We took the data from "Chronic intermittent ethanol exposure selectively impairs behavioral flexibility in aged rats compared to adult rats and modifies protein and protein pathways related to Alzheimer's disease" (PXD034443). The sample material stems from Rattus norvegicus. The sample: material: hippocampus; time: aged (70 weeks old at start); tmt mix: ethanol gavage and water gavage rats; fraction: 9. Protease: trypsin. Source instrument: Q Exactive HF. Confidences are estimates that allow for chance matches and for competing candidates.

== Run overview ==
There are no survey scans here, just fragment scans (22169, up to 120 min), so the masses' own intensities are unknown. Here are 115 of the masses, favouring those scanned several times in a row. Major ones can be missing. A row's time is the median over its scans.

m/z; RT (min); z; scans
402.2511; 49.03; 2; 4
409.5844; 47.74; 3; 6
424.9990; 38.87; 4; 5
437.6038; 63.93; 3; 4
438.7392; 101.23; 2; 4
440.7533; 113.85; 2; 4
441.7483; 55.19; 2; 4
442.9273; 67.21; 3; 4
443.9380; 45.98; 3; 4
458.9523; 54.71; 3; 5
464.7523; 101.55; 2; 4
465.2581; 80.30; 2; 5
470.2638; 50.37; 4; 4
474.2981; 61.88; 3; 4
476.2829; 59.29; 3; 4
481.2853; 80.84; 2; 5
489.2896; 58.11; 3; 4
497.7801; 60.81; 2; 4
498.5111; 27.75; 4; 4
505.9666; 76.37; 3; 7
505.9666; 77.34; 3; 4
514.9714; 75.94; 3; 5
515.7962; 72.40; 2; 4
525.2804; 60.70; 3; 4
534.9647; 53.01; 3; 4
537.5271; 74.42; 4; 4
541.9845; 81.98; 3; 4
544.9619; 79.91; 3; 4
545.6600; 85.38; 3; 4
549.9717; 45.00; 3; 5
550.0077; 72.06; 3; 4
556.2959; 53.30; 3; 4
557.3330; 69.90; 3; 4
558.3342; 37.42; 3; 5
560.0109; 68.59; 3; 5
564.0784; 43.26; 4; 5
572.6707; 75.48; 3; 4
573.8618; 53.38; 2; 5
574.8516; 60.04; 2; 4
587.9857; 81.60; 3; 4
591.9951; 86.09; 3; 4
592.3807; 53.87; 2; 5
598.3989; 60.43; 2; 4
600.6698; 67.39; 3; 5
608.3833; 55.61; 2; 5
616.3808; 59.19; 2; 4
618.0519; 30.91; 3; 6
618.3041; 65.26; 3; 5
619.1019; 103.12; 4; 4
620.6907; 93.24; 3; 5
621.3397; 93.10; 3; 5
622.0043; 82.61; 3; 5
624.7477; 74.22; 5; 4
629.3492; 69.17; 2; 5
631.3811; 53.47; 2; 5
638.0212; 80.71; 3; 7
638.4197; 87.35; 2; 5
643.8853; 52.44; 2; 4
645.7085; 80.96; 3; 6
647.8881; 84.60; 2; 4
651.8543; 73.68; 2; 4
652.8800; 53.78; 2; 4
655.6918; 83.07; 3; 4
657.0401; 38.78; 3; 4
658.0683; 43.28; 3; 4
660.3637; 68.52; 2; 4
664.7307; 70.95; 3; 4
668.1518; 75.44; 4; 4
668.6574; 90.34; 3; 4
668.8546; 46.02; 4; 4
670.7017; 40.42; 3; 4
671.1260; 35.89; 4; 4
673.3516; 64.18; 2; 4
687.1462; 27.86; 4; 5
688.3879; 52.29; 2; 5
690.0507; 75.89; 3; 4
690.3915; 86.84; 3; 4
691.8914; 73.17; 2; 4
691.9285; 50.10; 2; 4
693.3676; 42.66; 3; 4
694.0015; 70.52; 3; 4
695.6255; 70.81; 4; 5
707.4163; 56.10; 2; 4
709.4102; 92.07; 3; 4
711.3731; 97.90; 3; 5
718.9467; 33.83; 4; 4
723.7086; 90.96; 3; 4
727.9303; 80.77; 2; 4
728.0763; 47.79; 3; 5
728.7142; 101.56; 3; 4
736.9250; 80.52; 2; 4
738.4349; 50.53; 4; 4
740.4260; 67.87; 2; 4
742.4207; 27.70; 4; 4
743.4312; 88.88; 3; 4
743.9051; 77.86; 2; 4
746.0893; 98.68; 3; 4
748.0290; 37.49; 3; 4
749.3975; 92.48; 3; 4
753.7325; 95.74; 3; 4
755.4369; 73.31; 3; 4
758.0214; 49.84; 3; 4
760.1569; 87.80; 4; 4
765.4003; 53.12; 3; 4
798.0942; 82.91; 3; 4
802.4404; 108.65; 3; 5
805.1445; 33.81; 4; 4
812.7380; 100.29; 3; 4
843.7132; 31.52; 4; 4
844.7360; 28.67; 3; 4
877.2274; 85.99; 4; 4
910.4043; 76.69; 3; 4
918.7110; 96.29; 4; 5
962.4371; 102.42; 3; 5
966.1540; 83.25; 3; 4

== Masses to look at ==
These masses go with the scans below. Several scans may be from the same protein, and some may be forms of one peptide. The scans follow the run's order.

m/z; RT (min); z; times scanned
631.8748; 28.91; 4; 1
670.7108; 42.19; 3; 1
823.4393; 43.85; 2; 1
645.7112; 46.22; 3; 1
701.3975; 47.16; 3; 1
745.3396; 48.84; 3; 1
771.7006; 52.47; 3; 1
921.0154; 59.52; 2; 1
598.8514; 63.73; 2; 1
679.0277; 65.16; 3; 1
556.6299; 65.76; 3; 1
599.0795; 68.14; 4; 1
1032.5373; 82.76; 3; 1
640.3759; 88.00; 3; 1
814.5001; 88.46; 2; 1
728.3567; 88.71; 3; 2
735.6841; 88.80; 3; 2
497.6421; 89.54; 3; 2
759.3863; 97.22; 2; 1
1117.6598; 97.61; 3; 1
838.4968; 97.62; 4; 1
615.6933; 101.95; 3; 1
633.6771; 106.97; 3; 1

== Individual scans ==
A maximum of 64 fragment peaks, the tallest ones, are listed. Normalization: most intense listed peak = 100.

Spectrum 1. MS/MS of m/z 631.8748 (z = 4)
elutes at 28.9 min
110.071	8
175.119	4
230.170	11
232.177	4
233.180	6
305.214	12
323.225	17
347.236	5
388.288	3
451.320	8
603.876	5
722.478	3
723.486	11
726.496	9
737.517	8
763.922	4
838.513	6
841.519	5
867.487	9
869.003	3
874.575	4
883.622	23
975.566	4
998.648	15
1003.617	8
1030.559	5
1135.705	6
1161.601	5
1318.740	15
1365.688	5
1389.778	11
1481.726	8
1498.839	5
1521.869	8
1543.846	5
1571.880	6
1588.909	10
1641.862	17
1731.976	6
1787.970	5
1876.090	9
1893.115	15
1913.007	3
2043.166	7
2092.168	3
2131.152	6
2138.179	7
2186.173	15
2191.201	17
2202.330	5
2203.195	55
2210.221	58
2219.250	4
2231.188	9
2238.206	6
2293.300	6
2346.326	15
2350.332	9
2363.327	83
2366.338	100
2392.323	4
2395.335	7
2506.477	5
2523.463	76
Sequence: (+304.21)-K(+304.21)HEWEAHN(+0.98)K(+304.21)K(+304.21) - confident
Ion assignments: {"y2": 883.622, "b8": 1641.862, "y3": 998.648, "b5": 1318.740, "cleaved tag": 305.214, "b6": 1389.778, "b3": 1003.617, "b1": 737.517, "y1": 451.320, "y7": 1521.869, "immonium H": 110.071, "y4": 1135.705, "y9": 1787.970, "y5++": 603.876, "b2": 874.575, "b7++": 763.922}

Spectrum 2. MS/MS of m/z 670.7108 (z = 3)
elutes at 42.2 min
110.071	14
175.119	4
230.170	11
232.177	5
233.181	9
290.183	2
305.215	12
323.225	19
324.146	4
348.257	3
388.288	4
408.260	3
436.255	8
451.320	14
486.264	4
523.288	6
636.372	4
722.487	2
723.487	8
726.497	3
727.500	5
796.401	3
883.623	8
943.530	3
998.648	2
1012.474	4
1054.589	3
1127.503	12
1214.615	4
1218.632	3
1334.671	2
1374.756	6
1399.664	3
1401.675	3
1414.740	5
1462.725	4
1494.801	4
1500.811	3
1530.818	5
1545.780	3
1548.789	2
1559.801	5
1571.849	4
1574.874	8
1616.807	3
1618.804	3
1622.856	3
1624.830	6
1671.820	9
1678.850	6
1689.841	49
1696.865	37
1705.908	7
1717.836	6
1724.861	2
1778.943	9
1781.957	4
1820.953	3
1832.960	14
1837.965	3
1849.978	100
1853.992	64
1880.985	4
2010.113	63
Sequence: (+304.21)-MSIC(+57.02)SEDK(+304.21)K(+304.21) - probable
Ion assignments: {"prec": 2010.113, "y1": 451.320, "b7": 1127.503, "cleaved tag": 305.215, "b1": 436.255, "y2": 883.623, "y8": 1574.874, "y6": 1374.756, "b2": 523.288, "b8": 1559.801, "b3": 636.372, "b6": 1012.474, "b4": 796.401, "a1": 408.260, "y3": 998.648}

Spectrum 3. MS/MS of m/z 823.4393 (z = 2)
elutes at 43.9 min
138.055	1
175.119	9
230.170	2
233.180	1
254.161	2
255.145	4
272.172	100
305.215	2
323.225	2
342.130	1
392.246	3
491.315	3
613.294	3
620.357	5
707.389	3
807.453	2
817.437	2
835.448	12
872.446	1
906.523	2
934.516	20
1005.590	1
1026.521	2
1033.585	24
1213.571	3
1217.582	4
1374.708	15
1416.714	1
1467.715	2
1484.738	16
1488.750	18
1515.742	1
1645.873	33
Sequence: (+304.21)-SVESQVVPEDPR - confident
Ion assignments: {"y2": 272.172, "prec": 1645.873, "b7": 1033.585, "b6": 934.516, "b10": 1374.708, "b5": 835.448, "y1": 175.119, "b3": 620.357, "y2-NH3": 255.145, "b1": 392.246, "b4": 707.389, "y5": 613.294, "b2": 491.315, "a6": 906.523, "y2-H2O": 254.161, "a5": 807.453, "b5-H2O": 817.437, "cleaved tag": 305.215, "y9": 1026.521, "a7": 1005.590, "int(PED)": 342.130}

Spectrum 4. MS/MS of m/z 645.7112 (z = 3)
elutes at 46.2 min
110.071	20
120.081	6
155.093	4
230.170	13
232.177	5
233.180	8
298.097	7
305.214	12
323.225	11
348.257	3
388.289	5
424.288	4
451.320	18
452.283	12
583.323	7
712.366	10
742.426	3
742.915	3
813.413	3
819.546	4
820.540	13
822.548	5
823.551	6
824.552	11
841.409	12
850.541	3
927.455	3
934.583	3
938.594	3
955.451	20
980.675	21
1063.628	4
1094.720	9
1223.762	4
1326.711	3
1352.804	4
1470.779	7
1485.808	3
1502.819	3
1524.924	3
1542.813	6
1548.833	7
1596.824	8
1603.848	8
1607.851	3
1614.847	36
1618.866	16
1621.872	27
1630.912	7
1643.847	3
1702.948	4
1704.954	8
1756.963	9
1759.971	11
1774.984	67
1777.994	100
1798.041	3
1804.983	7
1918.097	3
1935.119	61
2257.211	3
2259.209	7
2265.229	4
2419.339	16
Sequence: (+304.21)-FMEENPK(+304.21)K(+304.21) - confident
Ion assignments: {"prec": 1935.119, "y3": 980.675, "b5": 955.451, "y1": 451.320, "b4": 841.409, "b1": 452.283, "cleaved tag": 305.214, "b3": 712.366, "y4": 1094.720, "b2": 583.323, "immonium F": 120.081, "a1": 424.288, "y5": 1223.762, "y6": 1352.804, "a5": 927.455, "a4": 813.413, "y7++": 742.426}

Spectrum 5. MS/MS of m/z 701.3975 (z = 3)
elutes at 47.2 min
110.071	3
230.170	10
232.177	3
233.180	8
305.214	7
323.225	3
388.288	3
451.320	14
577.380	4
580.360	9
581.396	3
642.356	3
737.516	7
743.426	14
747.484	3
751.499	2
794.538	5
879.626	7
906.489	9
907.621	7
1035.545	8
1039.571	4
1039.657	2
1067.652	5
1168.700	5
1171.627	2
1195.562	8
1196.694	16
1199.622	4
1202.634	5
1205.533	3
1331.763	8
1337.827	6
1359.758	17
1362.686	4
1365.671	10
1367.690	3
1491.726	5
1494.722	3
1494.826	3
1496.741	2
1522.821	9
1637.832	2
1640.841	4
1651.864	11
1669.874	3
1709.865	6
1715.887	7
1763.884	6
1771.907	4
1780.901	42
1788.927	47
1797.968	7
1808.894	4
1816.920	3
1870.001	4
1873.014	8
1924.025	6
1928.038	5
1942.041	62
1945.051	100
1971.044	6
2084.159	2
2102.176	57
Sequence: (+304.21)-K(+304.21)GIC(+57.02)EYYEK(+304.21) - confident
Ion assignments: {"prec": 2102.176, "b6": 1359.758, "b5": 1196.694, "y3": 743.426, "y1": 451.320, "b8": 1651.864, "y8": 1365.671, "b7": 1522.821, "y4": 906.489, "y2": 580.360, "y6": 1195.562, "a6": 1331.763, "cleaved tag": 305.214, "b3": 907.621, "b1": 737.516, "a3": 879.626, "a5": 1168.700, "b2": 794.538, "b4": 1067.652, "a7": 1494.826, "a4": 1039.657}

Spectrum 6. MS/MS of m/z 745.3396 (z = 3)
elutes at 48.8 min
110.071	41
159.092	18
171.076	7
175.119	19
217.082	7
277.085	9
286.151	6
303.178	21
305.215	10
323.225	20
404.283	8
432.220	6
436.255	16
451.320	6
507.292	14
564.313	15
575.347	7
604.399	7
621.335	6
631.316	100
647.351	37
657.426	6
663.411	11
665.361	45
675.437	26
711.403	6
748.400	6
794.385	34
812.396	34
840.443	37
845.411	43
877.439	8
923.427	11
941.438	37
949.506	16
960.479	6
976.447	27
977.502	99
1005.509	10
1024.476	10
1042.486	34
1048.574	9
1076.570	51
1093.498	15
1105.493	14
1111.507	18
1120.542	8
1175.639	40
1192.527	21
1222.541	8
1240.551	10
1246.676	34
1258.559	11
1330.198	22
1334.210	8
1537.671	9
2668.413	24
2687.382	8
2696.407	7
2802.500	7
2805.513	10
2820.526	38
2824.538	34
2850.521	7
Sequence: (+304.21)-MAGTM(+15.99)ETSEMVN(+0.98)GAAEQR - confident
Ion assignments: {"y6": 631.316, "b4": 665.361, "y8": 845.411, "b4-H2O": 647.351, "b6": 941.438, "b7": 1042.486, "b5-H2O": 794.385, "b5": 812.396, "y9": 976.447, "y2": 303.178, "y11": 1192.527, "y1": 175.119, "b8-H2O": 1111.507, "b1": 436.255, "b3": 564.313, "y10": 1105.493, "b2": 507.292, "b9": 1258.559, "b6-H2O": 923.427, "b9-H2O": 1240.551, "b7-H2O": 1024.476, "cleaved tag": 305.215, "int(M(+15.99)E)": 277.085, "b6-CH4SO": 877.439, "int(SE)": 217.082, "y2-NH3": 286.151, "b5-CH4SO": 748.400, "y3": 432.220}

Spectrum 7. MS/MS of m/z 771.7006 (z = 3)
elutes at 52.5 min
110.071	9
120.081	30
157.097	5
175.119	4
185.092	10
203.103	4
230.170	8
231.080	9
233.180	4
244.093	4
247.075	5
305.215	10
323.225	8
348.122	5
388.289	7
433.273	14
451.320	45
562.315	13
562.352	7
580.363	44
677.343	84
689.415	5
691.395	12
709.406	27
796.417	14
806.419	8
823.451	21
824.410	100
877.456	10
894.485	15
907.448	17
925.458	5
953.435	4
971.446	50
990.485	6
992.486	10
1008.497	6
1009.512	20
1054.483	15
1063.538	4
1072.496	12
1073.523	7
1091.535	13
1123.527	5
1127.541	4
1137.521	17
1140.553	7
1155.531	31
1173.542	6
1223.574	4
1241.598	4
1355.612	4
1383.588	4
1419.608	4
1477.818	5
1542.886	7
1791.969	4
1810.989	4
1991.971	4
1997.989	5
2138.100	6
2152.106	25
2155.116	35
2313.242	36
Sequence: (+304.21)-QEDFM(+15.99)TTMDANEEK(+304.21) - confident
Ion assignments: {"b4": 824.410, "b3": 677.343, "b5": 971.446, "y1": 451.320, "y2": 580.363, "b7-H2O": 1155.531, "immonium F": 120.081, "y3": 709.406, "y4": 823.451, "y6": 1009.512, "b5-CH4SO": 907.448, "b6-H2O": 1054.483, "y5": 894.485, "a4": 796.417, "b1": 433.273, "b2": 562.315, "y3-H2O": 691.395, "b6": 1072.496, "y6-NH3": 992.486, "int(TT-H2O)": 185.092, "cleaved tag": 305.215, "y5-NH3": 877.456, "y4-NH3": 806.419, "y7": 1140.553, "y2-H2O": 562.352, "b6-CH4SO": 1008.497, "b7": 1173.542, "int(TMD)": 348.122, "y7-NH3": 1123.527, "int(MD)": 247.075, "b5-H2O": 953.435, "int(NE)": 244.093, "b9": 1419.608, "b9-CH4SO": 1355.612, "y8": 1241.598, "int(TT)": 203.103}

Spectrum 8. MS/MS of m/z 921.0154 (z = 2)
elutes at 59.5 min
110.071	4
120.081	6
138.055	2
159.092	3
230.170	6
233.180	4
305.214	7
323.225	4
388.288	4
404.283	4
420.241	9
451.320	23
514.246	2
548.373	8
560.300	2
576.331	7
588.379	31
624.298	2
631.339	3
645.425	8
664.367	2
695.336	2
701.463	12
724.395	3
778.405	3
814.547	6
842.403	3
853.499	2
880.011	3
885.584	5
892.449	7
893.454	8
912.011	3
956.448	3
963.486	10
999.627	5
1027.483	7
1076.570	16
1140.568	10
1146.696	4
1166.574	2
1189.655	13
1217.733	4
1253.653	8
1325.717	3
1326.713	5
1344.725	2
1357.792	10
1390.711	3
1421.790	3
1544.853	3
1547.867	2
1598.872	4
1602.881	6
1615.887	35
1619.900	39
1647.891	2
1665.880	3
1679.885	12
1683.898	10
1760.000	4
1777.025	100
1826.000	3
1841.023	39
Sequence: (+304.21)-DGM(+15.99)AFNALIHK(+304.21) - confident
Ion assignments: {"prec": 1841.023, "y2": 588.379, "y1": 451.320, "b8-CH4SO": 1076.570, "b9-CH4SO": 1189.655, "y3": 701.463, "b7-CH4SO": 963.486, "y10-CH4SO": 1357.792, "b8": 1140.568, "b1": 420.241, "b6-CH4SO isotope": 893.454, "b9": 1253.653, "b7": 1027.483, "b6-CH4SO": 892.449, "cleaved tag": 305.214, "y4": 814.547, "immonium F": 120.081, "b10-CH4SO": 1326.713, "y5": 885.584, "y6": 999.627, "y7": 1146.696, "immonium H": 110.071, "y8": 1217.733, "b6": 956.448, "b5-CH4SO": 778.405, "b4-CH4SO": 631.339, "prec-H2O++": 912.011, "b10": 1390.711, "y10": 1421.790, "b5": 842.403, "b4": 695.336, "b3-CH4SO": 560.300, "b3": 624.298}

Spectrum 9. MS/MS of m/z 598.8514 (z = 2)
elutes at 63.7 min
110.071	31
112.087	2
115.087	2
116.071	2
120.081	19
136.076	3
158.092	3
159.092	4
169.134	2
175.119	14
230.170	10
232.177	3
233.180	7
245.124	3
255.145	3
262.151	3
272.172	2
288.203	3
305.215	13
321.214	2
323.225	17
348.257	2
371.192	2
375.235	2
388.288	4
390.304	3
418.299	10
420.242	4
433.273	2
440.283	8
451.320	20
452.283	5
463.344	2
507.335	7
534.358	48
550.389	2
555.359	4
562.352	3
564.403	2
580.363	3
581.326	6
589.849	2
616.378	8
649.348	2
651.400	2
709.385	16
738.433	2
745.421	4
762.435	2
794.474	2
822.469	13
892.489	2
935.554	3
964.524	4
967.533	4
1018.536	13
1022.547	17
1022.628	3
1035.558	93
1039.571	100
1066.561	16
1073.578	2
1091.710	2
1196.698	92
Sequence: (+304.21)-FEQLISR - probable
Ion assignments: {"prec": 1196.698, "immonium F": 120.081, "b3": 709.385, "y1": 175.119, "cleaved tag": 305.215, "b4": 822.469, "y5": 616.378, "b2": 581.326, "b1": 452.283, "y6": 745.421, "y1-NH3": 158.092, "y2-NH3": 245.124, "y2": 262.151, "b5": 935.554, "prec-H2O++": 589.849, "immonium R-NH3": 112.087, "a4": 794.474, "y3": 375.235}

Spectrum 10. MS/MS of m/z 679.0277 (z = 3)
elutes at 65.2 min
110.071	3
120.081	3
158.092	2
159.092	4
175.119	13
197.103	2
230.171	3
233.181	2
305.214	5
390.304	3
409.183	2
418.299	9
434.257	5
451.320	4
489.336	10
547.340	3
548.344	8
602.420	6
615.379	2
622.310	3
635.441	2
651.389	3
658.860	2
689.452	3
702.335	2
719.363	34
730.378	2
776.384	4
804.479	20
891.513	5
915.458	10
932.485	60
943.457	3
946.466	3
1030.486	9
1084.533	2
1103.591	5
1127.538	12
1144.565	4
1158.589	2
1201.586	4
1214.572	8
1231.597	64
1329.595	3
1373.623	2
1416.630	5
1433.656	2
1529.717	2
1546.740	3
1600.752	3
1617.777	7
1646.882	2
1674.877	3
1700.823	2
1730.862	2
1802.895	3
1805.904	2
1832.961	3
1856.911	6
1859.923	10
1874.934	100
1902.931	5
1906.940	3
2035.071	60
Sequence: (+304.21)-LALSDSPDGRPGGFWR - confident
Ion assignments: {"y11": 1231.597, "y8": 932.485, "prec": 2035.071, "y6": 719.363, "b5": 804.479, "y1": 175.119, "y10-NH3": 1127.538, "b2": 489.336, "y8-NH3": 915.458, "b1": 418.299, "y9-NH3": 1030.486, "y11-NH3": 1214.572, "y15": 1617.777, "b3": 602.420, "b8": 1103.591, "y13-NH3": 1416.630, "b6": 891.513, "cleaved tag": 305.214, "immonium W": 159.092, "y10": 1144.565, "y15-NH3": 1600.752, "y14": 1546.740, "y5": 622.310, "b14": 1674.877, "a1": 390.304, "y12-NH3": 1329.595, "b4": 689.452, "immonium F": 120.081, "y13": 1433.656, "y14-NH3": 1529.717, "y6-NH3": 702.335, "b10++": 658.860, "a14": 1646.882, "y1-NH3": 158.092}

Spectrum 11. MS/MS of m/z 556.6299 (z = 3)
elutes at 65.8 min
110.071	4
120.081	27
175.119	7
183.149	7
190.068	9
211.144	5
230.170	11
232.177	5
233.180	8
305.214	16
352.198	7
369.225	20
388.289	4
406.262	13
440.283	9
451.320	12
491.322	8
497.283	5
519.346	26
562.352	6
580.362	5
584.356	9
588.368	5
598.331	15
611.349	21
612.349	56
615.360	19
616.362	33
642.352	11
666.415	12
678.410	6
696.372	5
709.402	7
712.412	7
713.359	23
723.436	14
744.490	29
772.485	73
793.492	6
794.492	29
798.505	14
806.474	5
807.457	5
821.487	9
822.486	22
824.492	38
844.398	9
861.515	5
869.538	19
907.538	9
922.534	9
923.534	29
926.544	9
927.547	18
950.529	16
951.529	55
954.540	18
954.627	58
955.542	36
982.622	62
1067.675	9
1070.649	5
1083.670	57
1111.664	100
Sequence: (+304.21)-TLFGTMDTQPPR - confident
Ion assignments: {"b5": 824.492, "immonium F": 120.081, "b2": 519.346, "y6": 713.359, "y3": 369.225, "cleaved tag": 305.214, "y5": 598.331, "b4": 723.436, "b1": 406.262, "b3": 666.415, "y7": 844.398, "y3-NH3": 352.198, "y1": 175.119, "b5-H2O": 806.474, "y4": 497.283}

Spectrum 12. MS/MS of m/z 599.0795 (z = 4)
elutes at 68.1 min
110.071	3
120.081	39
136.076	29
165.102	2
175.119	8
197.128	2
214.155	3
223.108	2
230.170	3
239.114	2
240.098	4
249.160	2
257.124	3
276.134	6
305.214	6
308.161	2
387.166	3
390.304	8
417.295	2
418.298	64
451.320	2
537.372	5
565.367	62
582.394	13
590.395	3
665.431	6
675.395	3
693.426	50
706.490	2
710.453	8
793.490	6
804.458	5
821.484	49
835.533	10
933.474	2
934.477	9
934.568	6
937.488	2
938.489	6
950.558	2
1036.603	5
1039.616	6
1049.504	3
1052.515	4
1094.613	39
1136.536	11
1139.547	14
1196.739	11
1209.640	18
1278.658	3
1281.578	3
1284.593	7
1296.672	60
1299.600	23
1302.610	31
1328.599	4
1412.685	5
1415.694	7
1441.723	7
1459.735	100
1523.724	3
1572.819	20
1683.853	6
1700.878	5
Sequence: (+304.21)-LFQQIYSDGSDEVK(+304.21)R - confident
Ion assignments: {"y10": 1459.735, "b1": 418.298, "b2": 565.367, "y9": 1296.672, "b3": 693.426, "b4": 821.484, "y7": 1094.613, "immonium F": 120.081, "immonium Y": 136.076, "y11": 1572.819, "y8": 1209.640, "y4": 835.533, "a1": 390.304, "y1": 175.119, "y10-H2O": 1441.723, "cleaved tag": 305.214, "int(FQ)": 276.134, "b5": 934.568, "y12-NH3": 1683.853, "a3": 665.431, "a4": 793.490, "b4-NH3": 804.458, "a2": 537.372, "y12": 1700.878, "y9-H2O": 1278.658, "y2-NH3": 590.395, "int(QQ)": 257.124, "y3": 706.490, "y5": 950.558}

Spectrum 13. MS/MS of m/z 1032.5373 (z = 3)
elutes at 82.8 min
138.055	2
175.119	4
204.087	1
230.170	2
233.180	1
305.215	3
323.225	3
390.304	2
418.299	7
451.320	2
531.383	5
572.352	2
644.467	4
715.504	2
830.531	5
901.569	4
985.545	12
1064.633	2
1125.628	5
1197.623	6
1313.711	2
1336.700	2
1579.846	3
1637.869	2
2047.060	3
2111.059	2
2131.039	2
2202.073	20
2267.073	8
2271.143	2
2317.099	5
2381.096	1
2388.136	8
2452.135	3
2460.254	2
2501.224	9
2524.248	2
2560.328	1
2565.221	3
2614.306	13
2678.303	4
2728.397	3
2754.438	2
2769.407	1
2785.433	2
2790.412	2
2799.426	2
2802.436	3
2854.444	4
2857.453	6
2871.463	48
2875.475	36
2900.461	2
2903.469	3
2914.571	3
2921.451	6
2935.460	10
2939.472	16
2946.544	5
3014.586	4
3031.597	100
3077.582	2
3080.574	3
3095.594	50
Sequence: (+304.21)-LLLADAYSGC(+57.02)M(+15.99)AGVRPDNVAEVVAGAR - probable
Ion assignments: {"prec": 3095.594, "y22-CH4SO": 2202.073, "y26-CH4SO": 2614.306, "y10": 985.545, "y25-CH4SO": 2501.224, "y24-CH4SO": 2388.136, "b1": 418.299, "y12": 1197.623, "b2": 531.383, "b5": 830.531, "y23-CH4SO": 2317.099, "b3": 644.467, "y26": 2678.303, "y1": 175.119, "b6": 901.569, "b26-H2O": 2903.469, "y25": 2565.221, "b17-CH4SO": 2047.060, "y24": 2452.135, "cleaved tag": 305.215, "a1": 390.304, "b21": 2524.248, "b21-CH4SO": 2460.254, "y6": 572.352, "b17": 2111.059, "b4": 715.504, "y21-CH4SO": 2131.039, "y13-NH3": 1336.700, "b7": 1064.633, "y23": 2381.096}

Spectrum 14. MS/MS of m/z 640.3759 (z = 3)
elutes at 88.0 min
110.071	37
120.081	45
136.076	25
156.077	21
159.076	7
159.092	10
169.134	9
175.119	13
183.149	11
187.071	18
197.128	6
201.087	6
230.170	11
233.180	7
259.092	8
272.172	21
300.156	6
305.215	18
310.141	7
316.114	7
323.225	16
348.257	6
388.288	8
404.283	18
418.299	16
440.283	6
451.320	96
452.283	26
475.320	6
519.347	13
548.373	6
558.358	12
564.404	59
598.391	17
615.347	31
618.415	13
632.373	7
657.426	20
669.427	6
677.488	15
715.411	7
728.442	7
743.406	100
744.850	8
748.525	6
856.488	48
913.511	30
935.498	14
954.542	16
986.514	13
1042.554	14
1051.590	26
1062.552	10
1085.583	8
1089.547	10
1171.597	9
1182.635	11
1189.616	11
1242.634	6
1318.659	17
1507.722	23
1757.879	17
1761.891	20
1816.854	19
Sequence: (+304.21)-FYQLGEEALLK(+304.21) - confident
Ion assignments: {"b3": 743.406, "y1": 451.320, "y2": 564.404, "b4": 856.488, "immonium F": 120.081, "b2": 615.347, "b5": 913.511, "b1": 452.283, "immonium Y": 136.076, "cleaved tag": 305.215, "int(GE)": 187.071, "y3": 677.488, "b6": 1042.554, "b7": 1171.597, "int(EE)": 259.092, "int(GEE)": 316.114, "a3": 715.411, "int(GE-CO)": 159.076, "y4": 748.525, "b8": 1242.634, "int(LGE)": 300.156, "int(EA)": 201.087}

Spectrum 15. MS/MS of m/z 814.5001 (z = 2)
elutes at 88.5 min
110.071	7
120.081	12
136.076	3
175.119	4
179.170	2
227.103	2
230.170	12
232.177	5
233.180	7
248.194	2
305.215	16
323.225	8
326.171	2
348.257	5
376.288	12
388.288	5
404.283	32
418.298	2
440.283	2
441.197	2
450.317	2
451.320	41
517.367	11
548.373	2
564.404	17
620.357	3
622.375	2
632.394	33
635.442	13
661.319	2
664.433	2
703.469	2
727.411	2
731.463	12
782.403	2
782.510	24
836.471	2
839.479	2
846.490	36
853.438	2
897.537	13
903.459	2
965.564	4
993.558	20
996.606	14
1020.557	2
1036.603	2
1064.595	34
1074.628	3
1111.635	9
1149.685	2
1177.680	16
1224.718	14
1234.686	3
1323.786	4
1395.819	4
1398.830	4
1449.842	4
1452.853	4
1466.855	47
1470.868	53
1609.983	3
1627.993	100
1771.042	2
Sequence: (+304.21)-VLDVDFAIK(+304.21) - confident
Ion assignments: {"prec": 1627.993, "y1": 451.320, "b5": 846.490, "b7": 1064.595, "b3": 632.394, "b1": 404.283, "y4": 782.510, "b6": 993.558, "y2": 564.404, "b8": 1177.680, "cleaved tag": 305.215, "y8": 1224.718, "y6": 996.606, "y5": 897.537, "y3": 635.442, "immonium F": 120.081, "b4": 731.463, "a1": 376.288, "b2": 517.367, "y7": 1111.635, "a6": 965.564, "a4": 703.469, "a7": 1036.603, "a8": 1149.685}

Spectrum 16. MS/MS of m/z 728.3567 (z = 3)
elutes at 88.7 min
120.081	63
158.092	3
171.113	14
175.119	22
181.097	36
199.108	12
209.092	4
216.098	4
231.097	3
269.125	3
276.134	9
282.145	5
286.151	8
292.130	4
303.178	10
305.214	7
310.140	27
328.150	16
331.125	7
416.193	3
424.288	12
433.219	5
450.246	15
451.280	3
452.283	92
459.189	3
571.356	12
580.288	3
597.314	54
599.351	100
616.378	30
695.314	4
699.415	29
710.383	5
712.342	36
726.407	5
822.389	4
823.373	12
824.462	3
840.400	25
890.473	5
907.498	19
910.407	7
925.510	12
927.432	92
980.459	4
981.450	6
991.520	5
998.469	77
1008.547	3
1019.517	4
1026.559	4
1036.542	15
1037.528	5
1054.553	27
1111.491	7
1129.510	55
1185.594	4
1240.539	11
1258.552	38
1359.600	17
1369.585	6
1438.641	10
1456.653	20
Sequence: (+304.21)-FFQPTEMASQDFFQR - confident
Ion assignments: {"b2": 599.351, "y7": 927.432, "b1": 452.283, "y8": 998.469, "immonium F": 120.081, "y9": 1129.510, "y4": 597.314, "y10": 1258.552, "y5": 712.342, "int(PT-H2O)": 181.097, "a3": 699.415, "b6": 1054.553, "int(PTE-H2O)": 310.140, "y6": 840.400, "y1": 175.119, "y12": 1456.653, "b5-H2O": 907.498, "y11": 1359.600, "int(PTE)": 328.150, "b6-H2O": 1036.542, "y3": 450.246, "int(PT-CO)": 171.113, "a2": 571.356, "b5": 925.510, "y6-NH3": 823.373, "a1": 424.288, "int(PT)": 199.108, "y10-H2O": 1240.539, "y2": 303.178, "y12-H2O": 1438.641, "int(FQ)": 276.134, "y2-NH3": 286.151, "y7-NH3": 910.407, "int(SQD)": 331.125, "cleaved tag": 305.214, "y9-H2O": 1111.491, "y8-NH3": 981.450, "b6-NH3": 1037.528, "y3-NH3": 433.219, "b3-NH3": 710.383, "int(SQ)": 216.098, "y8-H2O": 980.459, "b7": 1185.594, "y6-H2O": 822.389, "a6": 1026.559, "y5-NH3": 695.314, "int(PTEM)": 459.189, "b4": 824.462, "y4-NH3": 580.288, "y1-NH3": 158.092, "int(TE)": 231.097}

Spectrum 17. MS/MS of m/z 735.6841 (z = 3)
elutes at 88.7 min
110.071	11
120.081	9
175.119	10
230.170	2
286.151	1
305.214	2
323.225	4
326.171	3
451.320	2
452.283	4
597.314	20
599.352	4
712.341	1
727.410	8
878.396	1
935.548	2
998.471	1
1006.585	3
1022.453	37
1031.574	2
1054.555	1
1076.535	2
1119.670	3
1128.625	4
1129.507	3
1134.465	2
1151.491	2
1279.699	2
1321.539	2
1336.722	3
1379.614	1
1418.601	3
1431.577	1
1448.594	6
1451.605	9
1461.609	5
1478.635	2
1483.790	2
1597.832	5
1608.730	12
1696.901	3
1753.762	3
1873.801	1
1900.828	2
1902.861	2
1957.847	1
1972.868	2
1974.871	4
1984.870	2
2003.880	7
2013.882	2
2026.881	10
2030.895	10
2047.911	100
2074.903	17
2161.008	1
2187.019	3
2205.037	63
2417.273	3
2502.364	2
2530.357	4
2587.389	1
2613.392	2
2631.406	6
Compared with scan 16, the neutral mass is about 21.98 Da heavier. Shared peaks include that scan's b1, b2, y1, y4, y5, y8 and y9. Moved by the same mass: that scan's b6 to 1076.535, y12 to 1478.635.
Sequence: (+304.21)-FFQPTEMASQDFFQR, carrying a sodium ion in place of a proton (+21.982 Da) at an undetermined site - probable
Ion assignments: {"prec": 2205.037, "y4": 597.314, "b11": 1608.730, "y1": 175.119, "immonium F": 120.081, "b3": 727.410, "y12-NH3": 1461.609, "b1": 452.283, "b2": 599.352, "y9": 1129.507, "y14": 1753.762, "b14-NH3": 2013.882, "b13": 1902.861, "y12": 1478.635, "cleaved tag": 305.214, "b6": 1076.535, "y2-NH3": 286.151, "y5": 712.341, "y8": 998.471}

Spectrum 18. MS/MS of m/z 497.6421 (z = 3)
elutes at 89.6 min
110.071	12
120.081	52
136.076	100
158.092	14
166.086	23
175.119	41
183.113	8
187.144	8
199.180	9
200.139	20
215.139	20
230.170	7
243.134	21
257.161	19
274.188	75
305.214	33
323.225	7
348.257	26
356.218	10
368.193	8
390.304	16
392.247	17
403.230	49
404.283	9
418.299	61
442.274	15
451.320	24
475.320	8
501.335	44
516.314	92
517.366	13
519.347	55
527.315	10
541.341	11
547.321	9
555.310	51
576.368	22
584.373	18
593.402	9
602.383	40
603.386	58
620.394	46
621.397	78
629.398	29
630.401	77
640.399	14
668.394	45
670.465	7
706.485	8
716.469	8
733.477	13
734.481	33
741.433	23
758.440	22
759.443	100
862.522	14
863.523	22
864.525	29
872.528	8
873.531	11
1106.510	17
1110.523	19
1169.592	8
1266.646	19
Sequence: (+304.21)-LTTLELLEVR - confident
Ion assignments: {"y4": 516.314, "y2": 274.188, "b1": 418.299, "b2": 519.347, "y3": 403.230, "b3": 620.394, "b2-H2O": 501.335, "y1": 175.119, "b3-H2O": 602.383, "cleaved tag": 305.214, "y5": 629.398, "y6": 758.440, "y2-NH3": 257.161, "a1": 390.304, "y1-NH3": 158.092, "b5": 862.522, "b4": 733.477, "int(LEL)": 356.218}

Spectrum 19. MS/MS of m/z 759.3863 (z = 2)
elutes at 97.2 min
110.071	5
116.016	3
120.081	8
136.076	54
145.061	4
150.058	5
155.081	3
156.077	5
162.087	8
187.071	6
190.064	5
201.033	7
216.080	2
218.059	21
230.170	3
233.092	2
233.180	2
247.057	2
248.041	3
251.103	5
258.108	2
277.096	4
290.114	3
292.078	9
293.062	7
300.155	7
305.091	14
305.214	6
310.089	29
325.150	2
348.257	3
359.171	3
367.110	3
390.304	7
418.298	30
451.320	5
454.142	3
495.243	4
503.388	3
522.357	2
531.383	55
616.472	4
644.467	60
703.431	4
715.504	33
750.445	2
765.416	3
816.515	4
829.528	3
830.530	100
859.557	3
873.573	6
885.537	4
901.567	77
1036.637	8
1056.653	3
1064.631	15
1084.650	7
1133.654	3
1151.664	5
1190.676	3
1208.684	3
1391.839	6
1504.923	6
Compared with scan 13, the neutral mass is about 1577.83 Da lighter. The peaks in common include that scan's b1, b2, b3, b4, b5, b6 and b7.
Sequence: (+304.21)-LLLADAYSGC(+57.02)M - confident
Ion assignments: {"b5": 830.530, "b6": 901.567, "b3": 644.467, "b2": 531.383, "immonium Y": 136.076, "b4": 715.504, "b1": 418.298, "y2": 310.089, "int(GC(+57.02))": 218.059, "b7": 1064.631, "int(SGC(+57.02))": 305.091, "y2-H2O": 292.078, "a7": 1036.637, "a1": 390.304, "int(LAD)": 300.155, "cleaved tag": 305.214, "a6": 873.573, "int(AD)": 187.071, "int(GC(+57.02)-CO)": 190.064, "b8": 1151.664, "y1": 150.058, "int(YS)": 251.103, "int(SG)": 145.061, "a3": 616.472, "y3": 367.110, "b9": 1208.684, "b9-H2O": 1190.676, "y4": 454.142, "a2": 503.388, "b8-H2O": 1133.654, "int(ADA)": 258.108, "int(YS-H2O)": 233.092}

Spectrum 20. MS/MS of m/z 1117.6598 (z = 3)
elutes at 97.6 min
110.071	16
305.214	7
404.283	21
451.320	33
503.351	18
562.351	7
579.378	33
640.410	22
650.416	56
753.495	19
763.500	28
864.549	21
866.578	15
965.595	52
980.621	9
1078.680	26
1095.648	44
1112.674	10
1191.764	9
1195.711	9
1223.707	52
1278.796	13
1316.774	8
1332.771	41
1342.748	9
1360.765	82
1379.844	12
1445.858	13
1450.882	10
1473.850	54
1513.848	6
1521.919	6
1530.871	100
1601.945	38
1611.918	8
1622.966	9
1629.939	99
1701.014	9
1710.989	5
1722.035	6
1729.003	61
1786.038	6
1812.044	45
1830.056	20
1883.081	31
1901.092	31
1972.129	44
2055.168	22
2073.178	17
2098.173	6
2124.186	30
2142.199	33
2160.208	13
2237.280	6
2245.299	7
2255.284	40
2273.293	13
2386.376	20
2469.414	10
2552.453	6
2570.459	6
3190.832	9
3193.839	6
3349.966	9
Sequence: (+304.21)-VVHLLNDQHLGVVTAATSLITTLAQK(+304.21) - confident
Ion assignments: {"b11": 1530.871, "b12": 1629.939, "b9": 1360.765, "b13": 1729.003, "y3": 650.416, "b10": 1473.850, "y6": 965.595, "b8": 1223.707, "b14-H2O": 1812.044, "b7": 1095.648, "b16": 1972.129, "a9": 1332.771, "b19-H2O": 2255.284, "a12": 1601.945, "y2": 579.378, "b18-H2O": 2142.199, "y1": 451.320, "b15": 1901.092, "b15-H2O": 1883.081, "y4": 763.500, "y7": 1078.680, "b17-H2O": 2055.168, "b3": 640.410, "y5": 864.549, "b1": 404.283, "b20": 2386.376, "b14": 1830.056, "b4": 753.495, "b2": 503.351, "b17": 2073.178, "immonium H": 110.071, "b5": 866.578, "a10": 1445.858, "b18": 2160.208, "y9": 1278.796, "b19": 2273.293, "y10": 1379.844, "b21-H2O": 2469.414, "y11": 1450.882, "b9-H2O": 1342.748, "y8": 1191.764, "y13": 1622.966, "b6": 980.621, "a8": 1195.711, "a13": 1701.014, "b12-H2O": 1611.918, "a19": 2245.299, "cleaved tag": 305.214, "y2-NH3": 562.351, "b22-H2O": 2570.459, "b11-NH3": 1513.848, "y12": 1521.919, "y14": 1722.035, "b13-H2O": 1710.989}

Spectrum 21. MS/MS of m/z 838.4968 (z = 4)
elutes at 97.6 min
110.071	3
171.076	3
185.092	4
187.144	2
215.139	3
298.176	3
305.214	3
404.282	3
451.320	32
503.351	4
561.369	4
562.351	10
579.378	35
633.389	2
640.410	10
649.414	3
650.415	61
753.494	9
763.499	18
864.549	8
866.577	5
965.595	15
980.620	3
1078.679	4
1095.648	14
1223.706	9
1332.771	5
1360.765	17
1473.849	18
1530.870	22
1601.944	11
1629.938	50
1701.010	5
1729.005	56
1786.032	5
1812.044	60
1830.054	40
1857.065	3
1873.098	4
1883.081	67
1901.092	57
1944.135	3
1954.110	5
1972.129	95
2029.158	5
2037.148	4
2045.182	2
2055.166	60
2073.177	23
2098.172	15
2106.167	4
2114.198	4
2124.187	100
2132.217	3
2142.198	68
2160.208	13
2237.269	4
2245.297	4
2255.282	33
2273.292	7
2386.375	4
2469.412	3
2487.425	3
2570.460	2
Same neutral mass as scan 20, at another charge and at about the same time. Shared peaks include scan 20's b20, y1, y2, y3, y4, y5, y6 and y7.
Sequence: (+304.21)-VVHLLNDQHLGVVTAATSLITTLAQK(+304.21) - confident
Ion assignments: {"b16": 1972.129, "b18-H2O": 2142.198, "b15-H2O": 1883.081, "y3": 650.415, "b14-H2O": 1812.044, "b17-H2O": 2055.166, "b15": 1901.092, "b13": 1729.005, "b12": 1629.938, "b14": 1830.054, "y2": 579.378, "b19-H2O": 2255.282, "y1": 451.320, "b17": 2073.177, "b11": 1530.870, "y4": 763.499, "b10": 1473.849, "b9": 1360.765, "y6": 965.595, "b7": 1095.648, "b18": 2160.208, "a12": 1601.944, "y2-NH3": 562.351, "b3": 640.410, "b8": 1223.706, "b4": 753.494, "y5": 864.549, "b19": 2273.292, "b5": 866.577, "b16-H2O": 1954.110, "a13": 1701.010, "a9": 1332.771, "y7": 1078.679, "a15": 1873.098, "y2-H2O": 561.369, "b20": 2386.375, "a19": 2245.297, "b2": 503.351, "b21-H2O": 2469.412, "cleaved tag": 305.214, "a18": 2132.217, "int(IT)": 215.139, "b6": 980.620, "b21": 2487.425, "immonium H": 110.071, "b1": 404.282, "a16": 1944.135, "b22-H2O": 2570.460, "y3-NH3": 633.389, "int(IT-CO)": 187.144, "a17": 2045.182}

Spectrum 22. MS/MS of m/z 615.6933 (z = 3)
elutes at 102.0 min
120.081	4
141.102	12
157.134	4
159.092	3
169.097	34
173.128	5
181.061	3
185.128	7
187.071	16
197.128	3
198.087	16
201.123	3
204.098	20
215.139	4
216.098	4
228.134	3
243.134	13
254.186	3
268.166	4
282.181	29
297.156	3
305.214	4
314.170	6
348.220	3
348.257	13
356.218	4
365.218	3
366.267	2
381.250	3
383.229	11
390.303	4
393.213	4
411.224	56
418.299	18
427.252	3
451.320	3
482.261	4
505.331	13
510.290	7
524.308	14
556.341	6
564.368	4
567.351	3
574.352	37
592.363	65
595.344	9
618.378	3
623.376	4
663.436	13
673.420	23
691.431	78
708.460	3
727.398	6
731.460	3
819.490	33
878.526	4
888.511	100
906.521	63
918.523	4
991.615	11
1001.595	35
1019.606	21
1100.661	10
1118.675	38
Sequence: not identified

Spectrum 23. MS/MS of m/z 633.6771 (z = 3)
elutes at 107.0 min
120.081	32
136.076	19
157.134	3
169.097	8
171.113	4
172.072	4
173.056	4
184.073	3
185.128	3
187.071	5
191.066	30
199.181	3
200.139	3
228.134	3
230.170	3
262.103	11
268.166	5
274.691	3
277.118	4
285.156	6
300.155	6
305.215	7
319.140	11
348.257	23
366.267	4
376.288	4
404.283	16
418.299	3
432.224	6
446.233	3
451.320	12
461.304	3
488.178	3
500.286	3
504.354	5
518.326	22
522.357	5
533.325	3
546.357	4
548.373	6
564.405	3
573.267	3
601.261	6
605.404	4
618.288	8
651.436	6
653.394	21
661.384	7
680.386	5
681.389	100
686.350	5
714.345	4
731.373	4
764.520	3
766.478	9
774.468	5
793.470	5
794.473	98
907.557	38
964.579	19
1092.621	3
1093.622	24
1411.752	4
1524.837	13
Sequence: (+304.21)-VGGYILGEFGNLIAGD - confident
Ion assignments: {"b4": 681.389, "b5": 794.473, "b6": 907.557, "immonium F": 120.081, "y2": 191.066, "b8": 1093.622, "b3": 518.326, "a4": 653.394, "immonium Y": 136.076, "b7": 964.579, "b1": 404.283, "b12": 1524.837, "int(FGN)": 319.140, "y3": 262.103, "a5": 766.478, "cleaved tag": 305.215, "int(FGNL)": 432.224, "int(LGE)": 300.155, "int(GNL)": 285.156, "int(GE)": 187.071, "y2-H2O": 173.056, "a1": 376.288, "int(EF)": 277.118, "int(GN)": 172.072, "b11": 1411.752, "int(LG)": 171.113, "int(IA)": 185.128, "int(NL)": 228.134, "b2": 461.304, "int(NL-CO)": 200.139, "int(IA-CO)": 157.134}

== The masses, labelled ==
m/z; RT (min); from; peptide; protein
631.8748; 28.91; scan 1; (+304.21)-K(+304.21)HEWEAHN(+0.98)K(+304.21)K(+304.21); Sptbn1
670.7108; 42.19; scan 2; (+304.21)-MSIC(+57.02)SEDK(+304.21)K(+304.21); Kidins220
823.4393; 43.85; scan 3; (+304.21)-SVESQVVPEDPR; Kidins220
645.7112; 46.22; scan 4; (+304.21)-FMEENPK(+304.21)K(+304.21); Slc35g2
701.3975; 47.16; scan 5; (+304.21)-K(+304.21)GIC(+57.02)EYYEK(+304.21); Sugt1
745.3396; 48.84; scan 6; (+304.21)-MAGTM(+15.99)ETSEMVN(+0.98)GAAEQR; Sptbn1
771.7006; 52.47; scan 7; (+304.21)-QEDFM(+15.99)TTMDANEEK(+304.21); Sptbn1
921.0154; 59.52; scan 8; (+304.21)-DGM(+15.99)AFNALIHK(+304.21); Sptbn1
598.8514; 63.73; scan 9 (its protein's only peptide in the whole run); (+304.21)-FEQLISR; Xab2 (rests on one peptide)
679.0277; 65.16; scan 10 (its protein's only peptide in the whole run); (+304.21)-LALSDSPDGRPGGFWR; Kcnc1 (rests on one peptide)
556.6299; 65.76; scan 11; (+304.21)-TLFGTMDTQPPR; Slc35g2
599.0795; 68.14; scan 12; (+304.21)-LFQQIYSDGSDEVK(+304.21)R; Sugt1
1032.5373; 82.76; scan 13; (+304.21)-LLLADAYSGC(+57.02)M(+15.99)AGVRPDNVAEVVAGAR; Kbtbd11
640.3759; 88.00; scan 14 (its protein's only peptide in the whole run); (+304.21)-FYQLGEEALLK(+304.21); Kcna4 (rests on one peptide)
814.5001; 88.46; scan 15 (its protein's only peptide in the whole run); (+304.21)-VLDVDFAIK(+304.21); Abhd1 (rests on one peptide)
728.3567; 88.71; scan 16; (+304.21)-FFQPTEMASQDFFQR; Ap2a2
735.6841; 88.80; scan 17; (+304.21)-FFQPTEMASQDFFQR with a sodium ion in place of a proton (+21.982 Da) (unlocalised); Ap2a2
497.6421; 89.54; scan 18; (+304.21)-LTTLELLEVR; Sptbn1
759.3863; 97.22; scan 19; (+304.21)-LLLADAYSGC(+57.02)M; Kbtbd11
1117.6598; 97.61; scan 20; (+304.21)-VVHLLNDQHLGVVTAATSLITTLAQK(+304.21); Ap2a2
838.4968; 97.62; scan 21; (+304.21)-VVHLLNDQHLGVVTAATSLITTLAQK(+304.21); Ap2a2
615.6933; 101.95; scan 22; unassigned; -
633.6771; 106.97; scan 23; (+304.21)-VGGYILGEFGNLIAGD; Ap2a2

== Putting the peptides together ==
- Scans 1, 6, 7, 8 and 18: 5 peptides of Spectrin beta chain (Sptbn1, A6JQC5). These scans cover residues 204-214, 1211-1224, 2079-2088, 2140-2157 and 2206-2215 of its 2363 residues.
- Scans 2 and 3: 2 peptides of Kinase D-interacting substrate of 220 kDa (Kidins220, Q9EQG6). These scans cover residues 1270-1281 and 1635-1643 of its 1762 residues.
- Scans 4 and 11: 2 peptides of Solute carrier family 35 member G2 (Slc35g2, Q5M7A3). These scans cover residues 48-55 and 67-78 of its 412 residues.
- Scans 5 and 12: 2 peptides of Protein SGT1 homolog (Sugt1, B0BN85). These scans cover residues 85-93 and 283-297 of its 336 residues.
- Scans 13 and 19: 2 peptides of Kelch repeat and BTB domain containing 11 (Kbtbd11, D4A5J1). These scans cover residues 192-218 of its 633 residues.
- Scans 16, 17, 20, 21 and 23: 3 peptides of AP-2 complex subunit alpha-2 (Ap2a2, P18484). These scans cover residues 192-217, 498-513 and 825-839 of its 938 residues.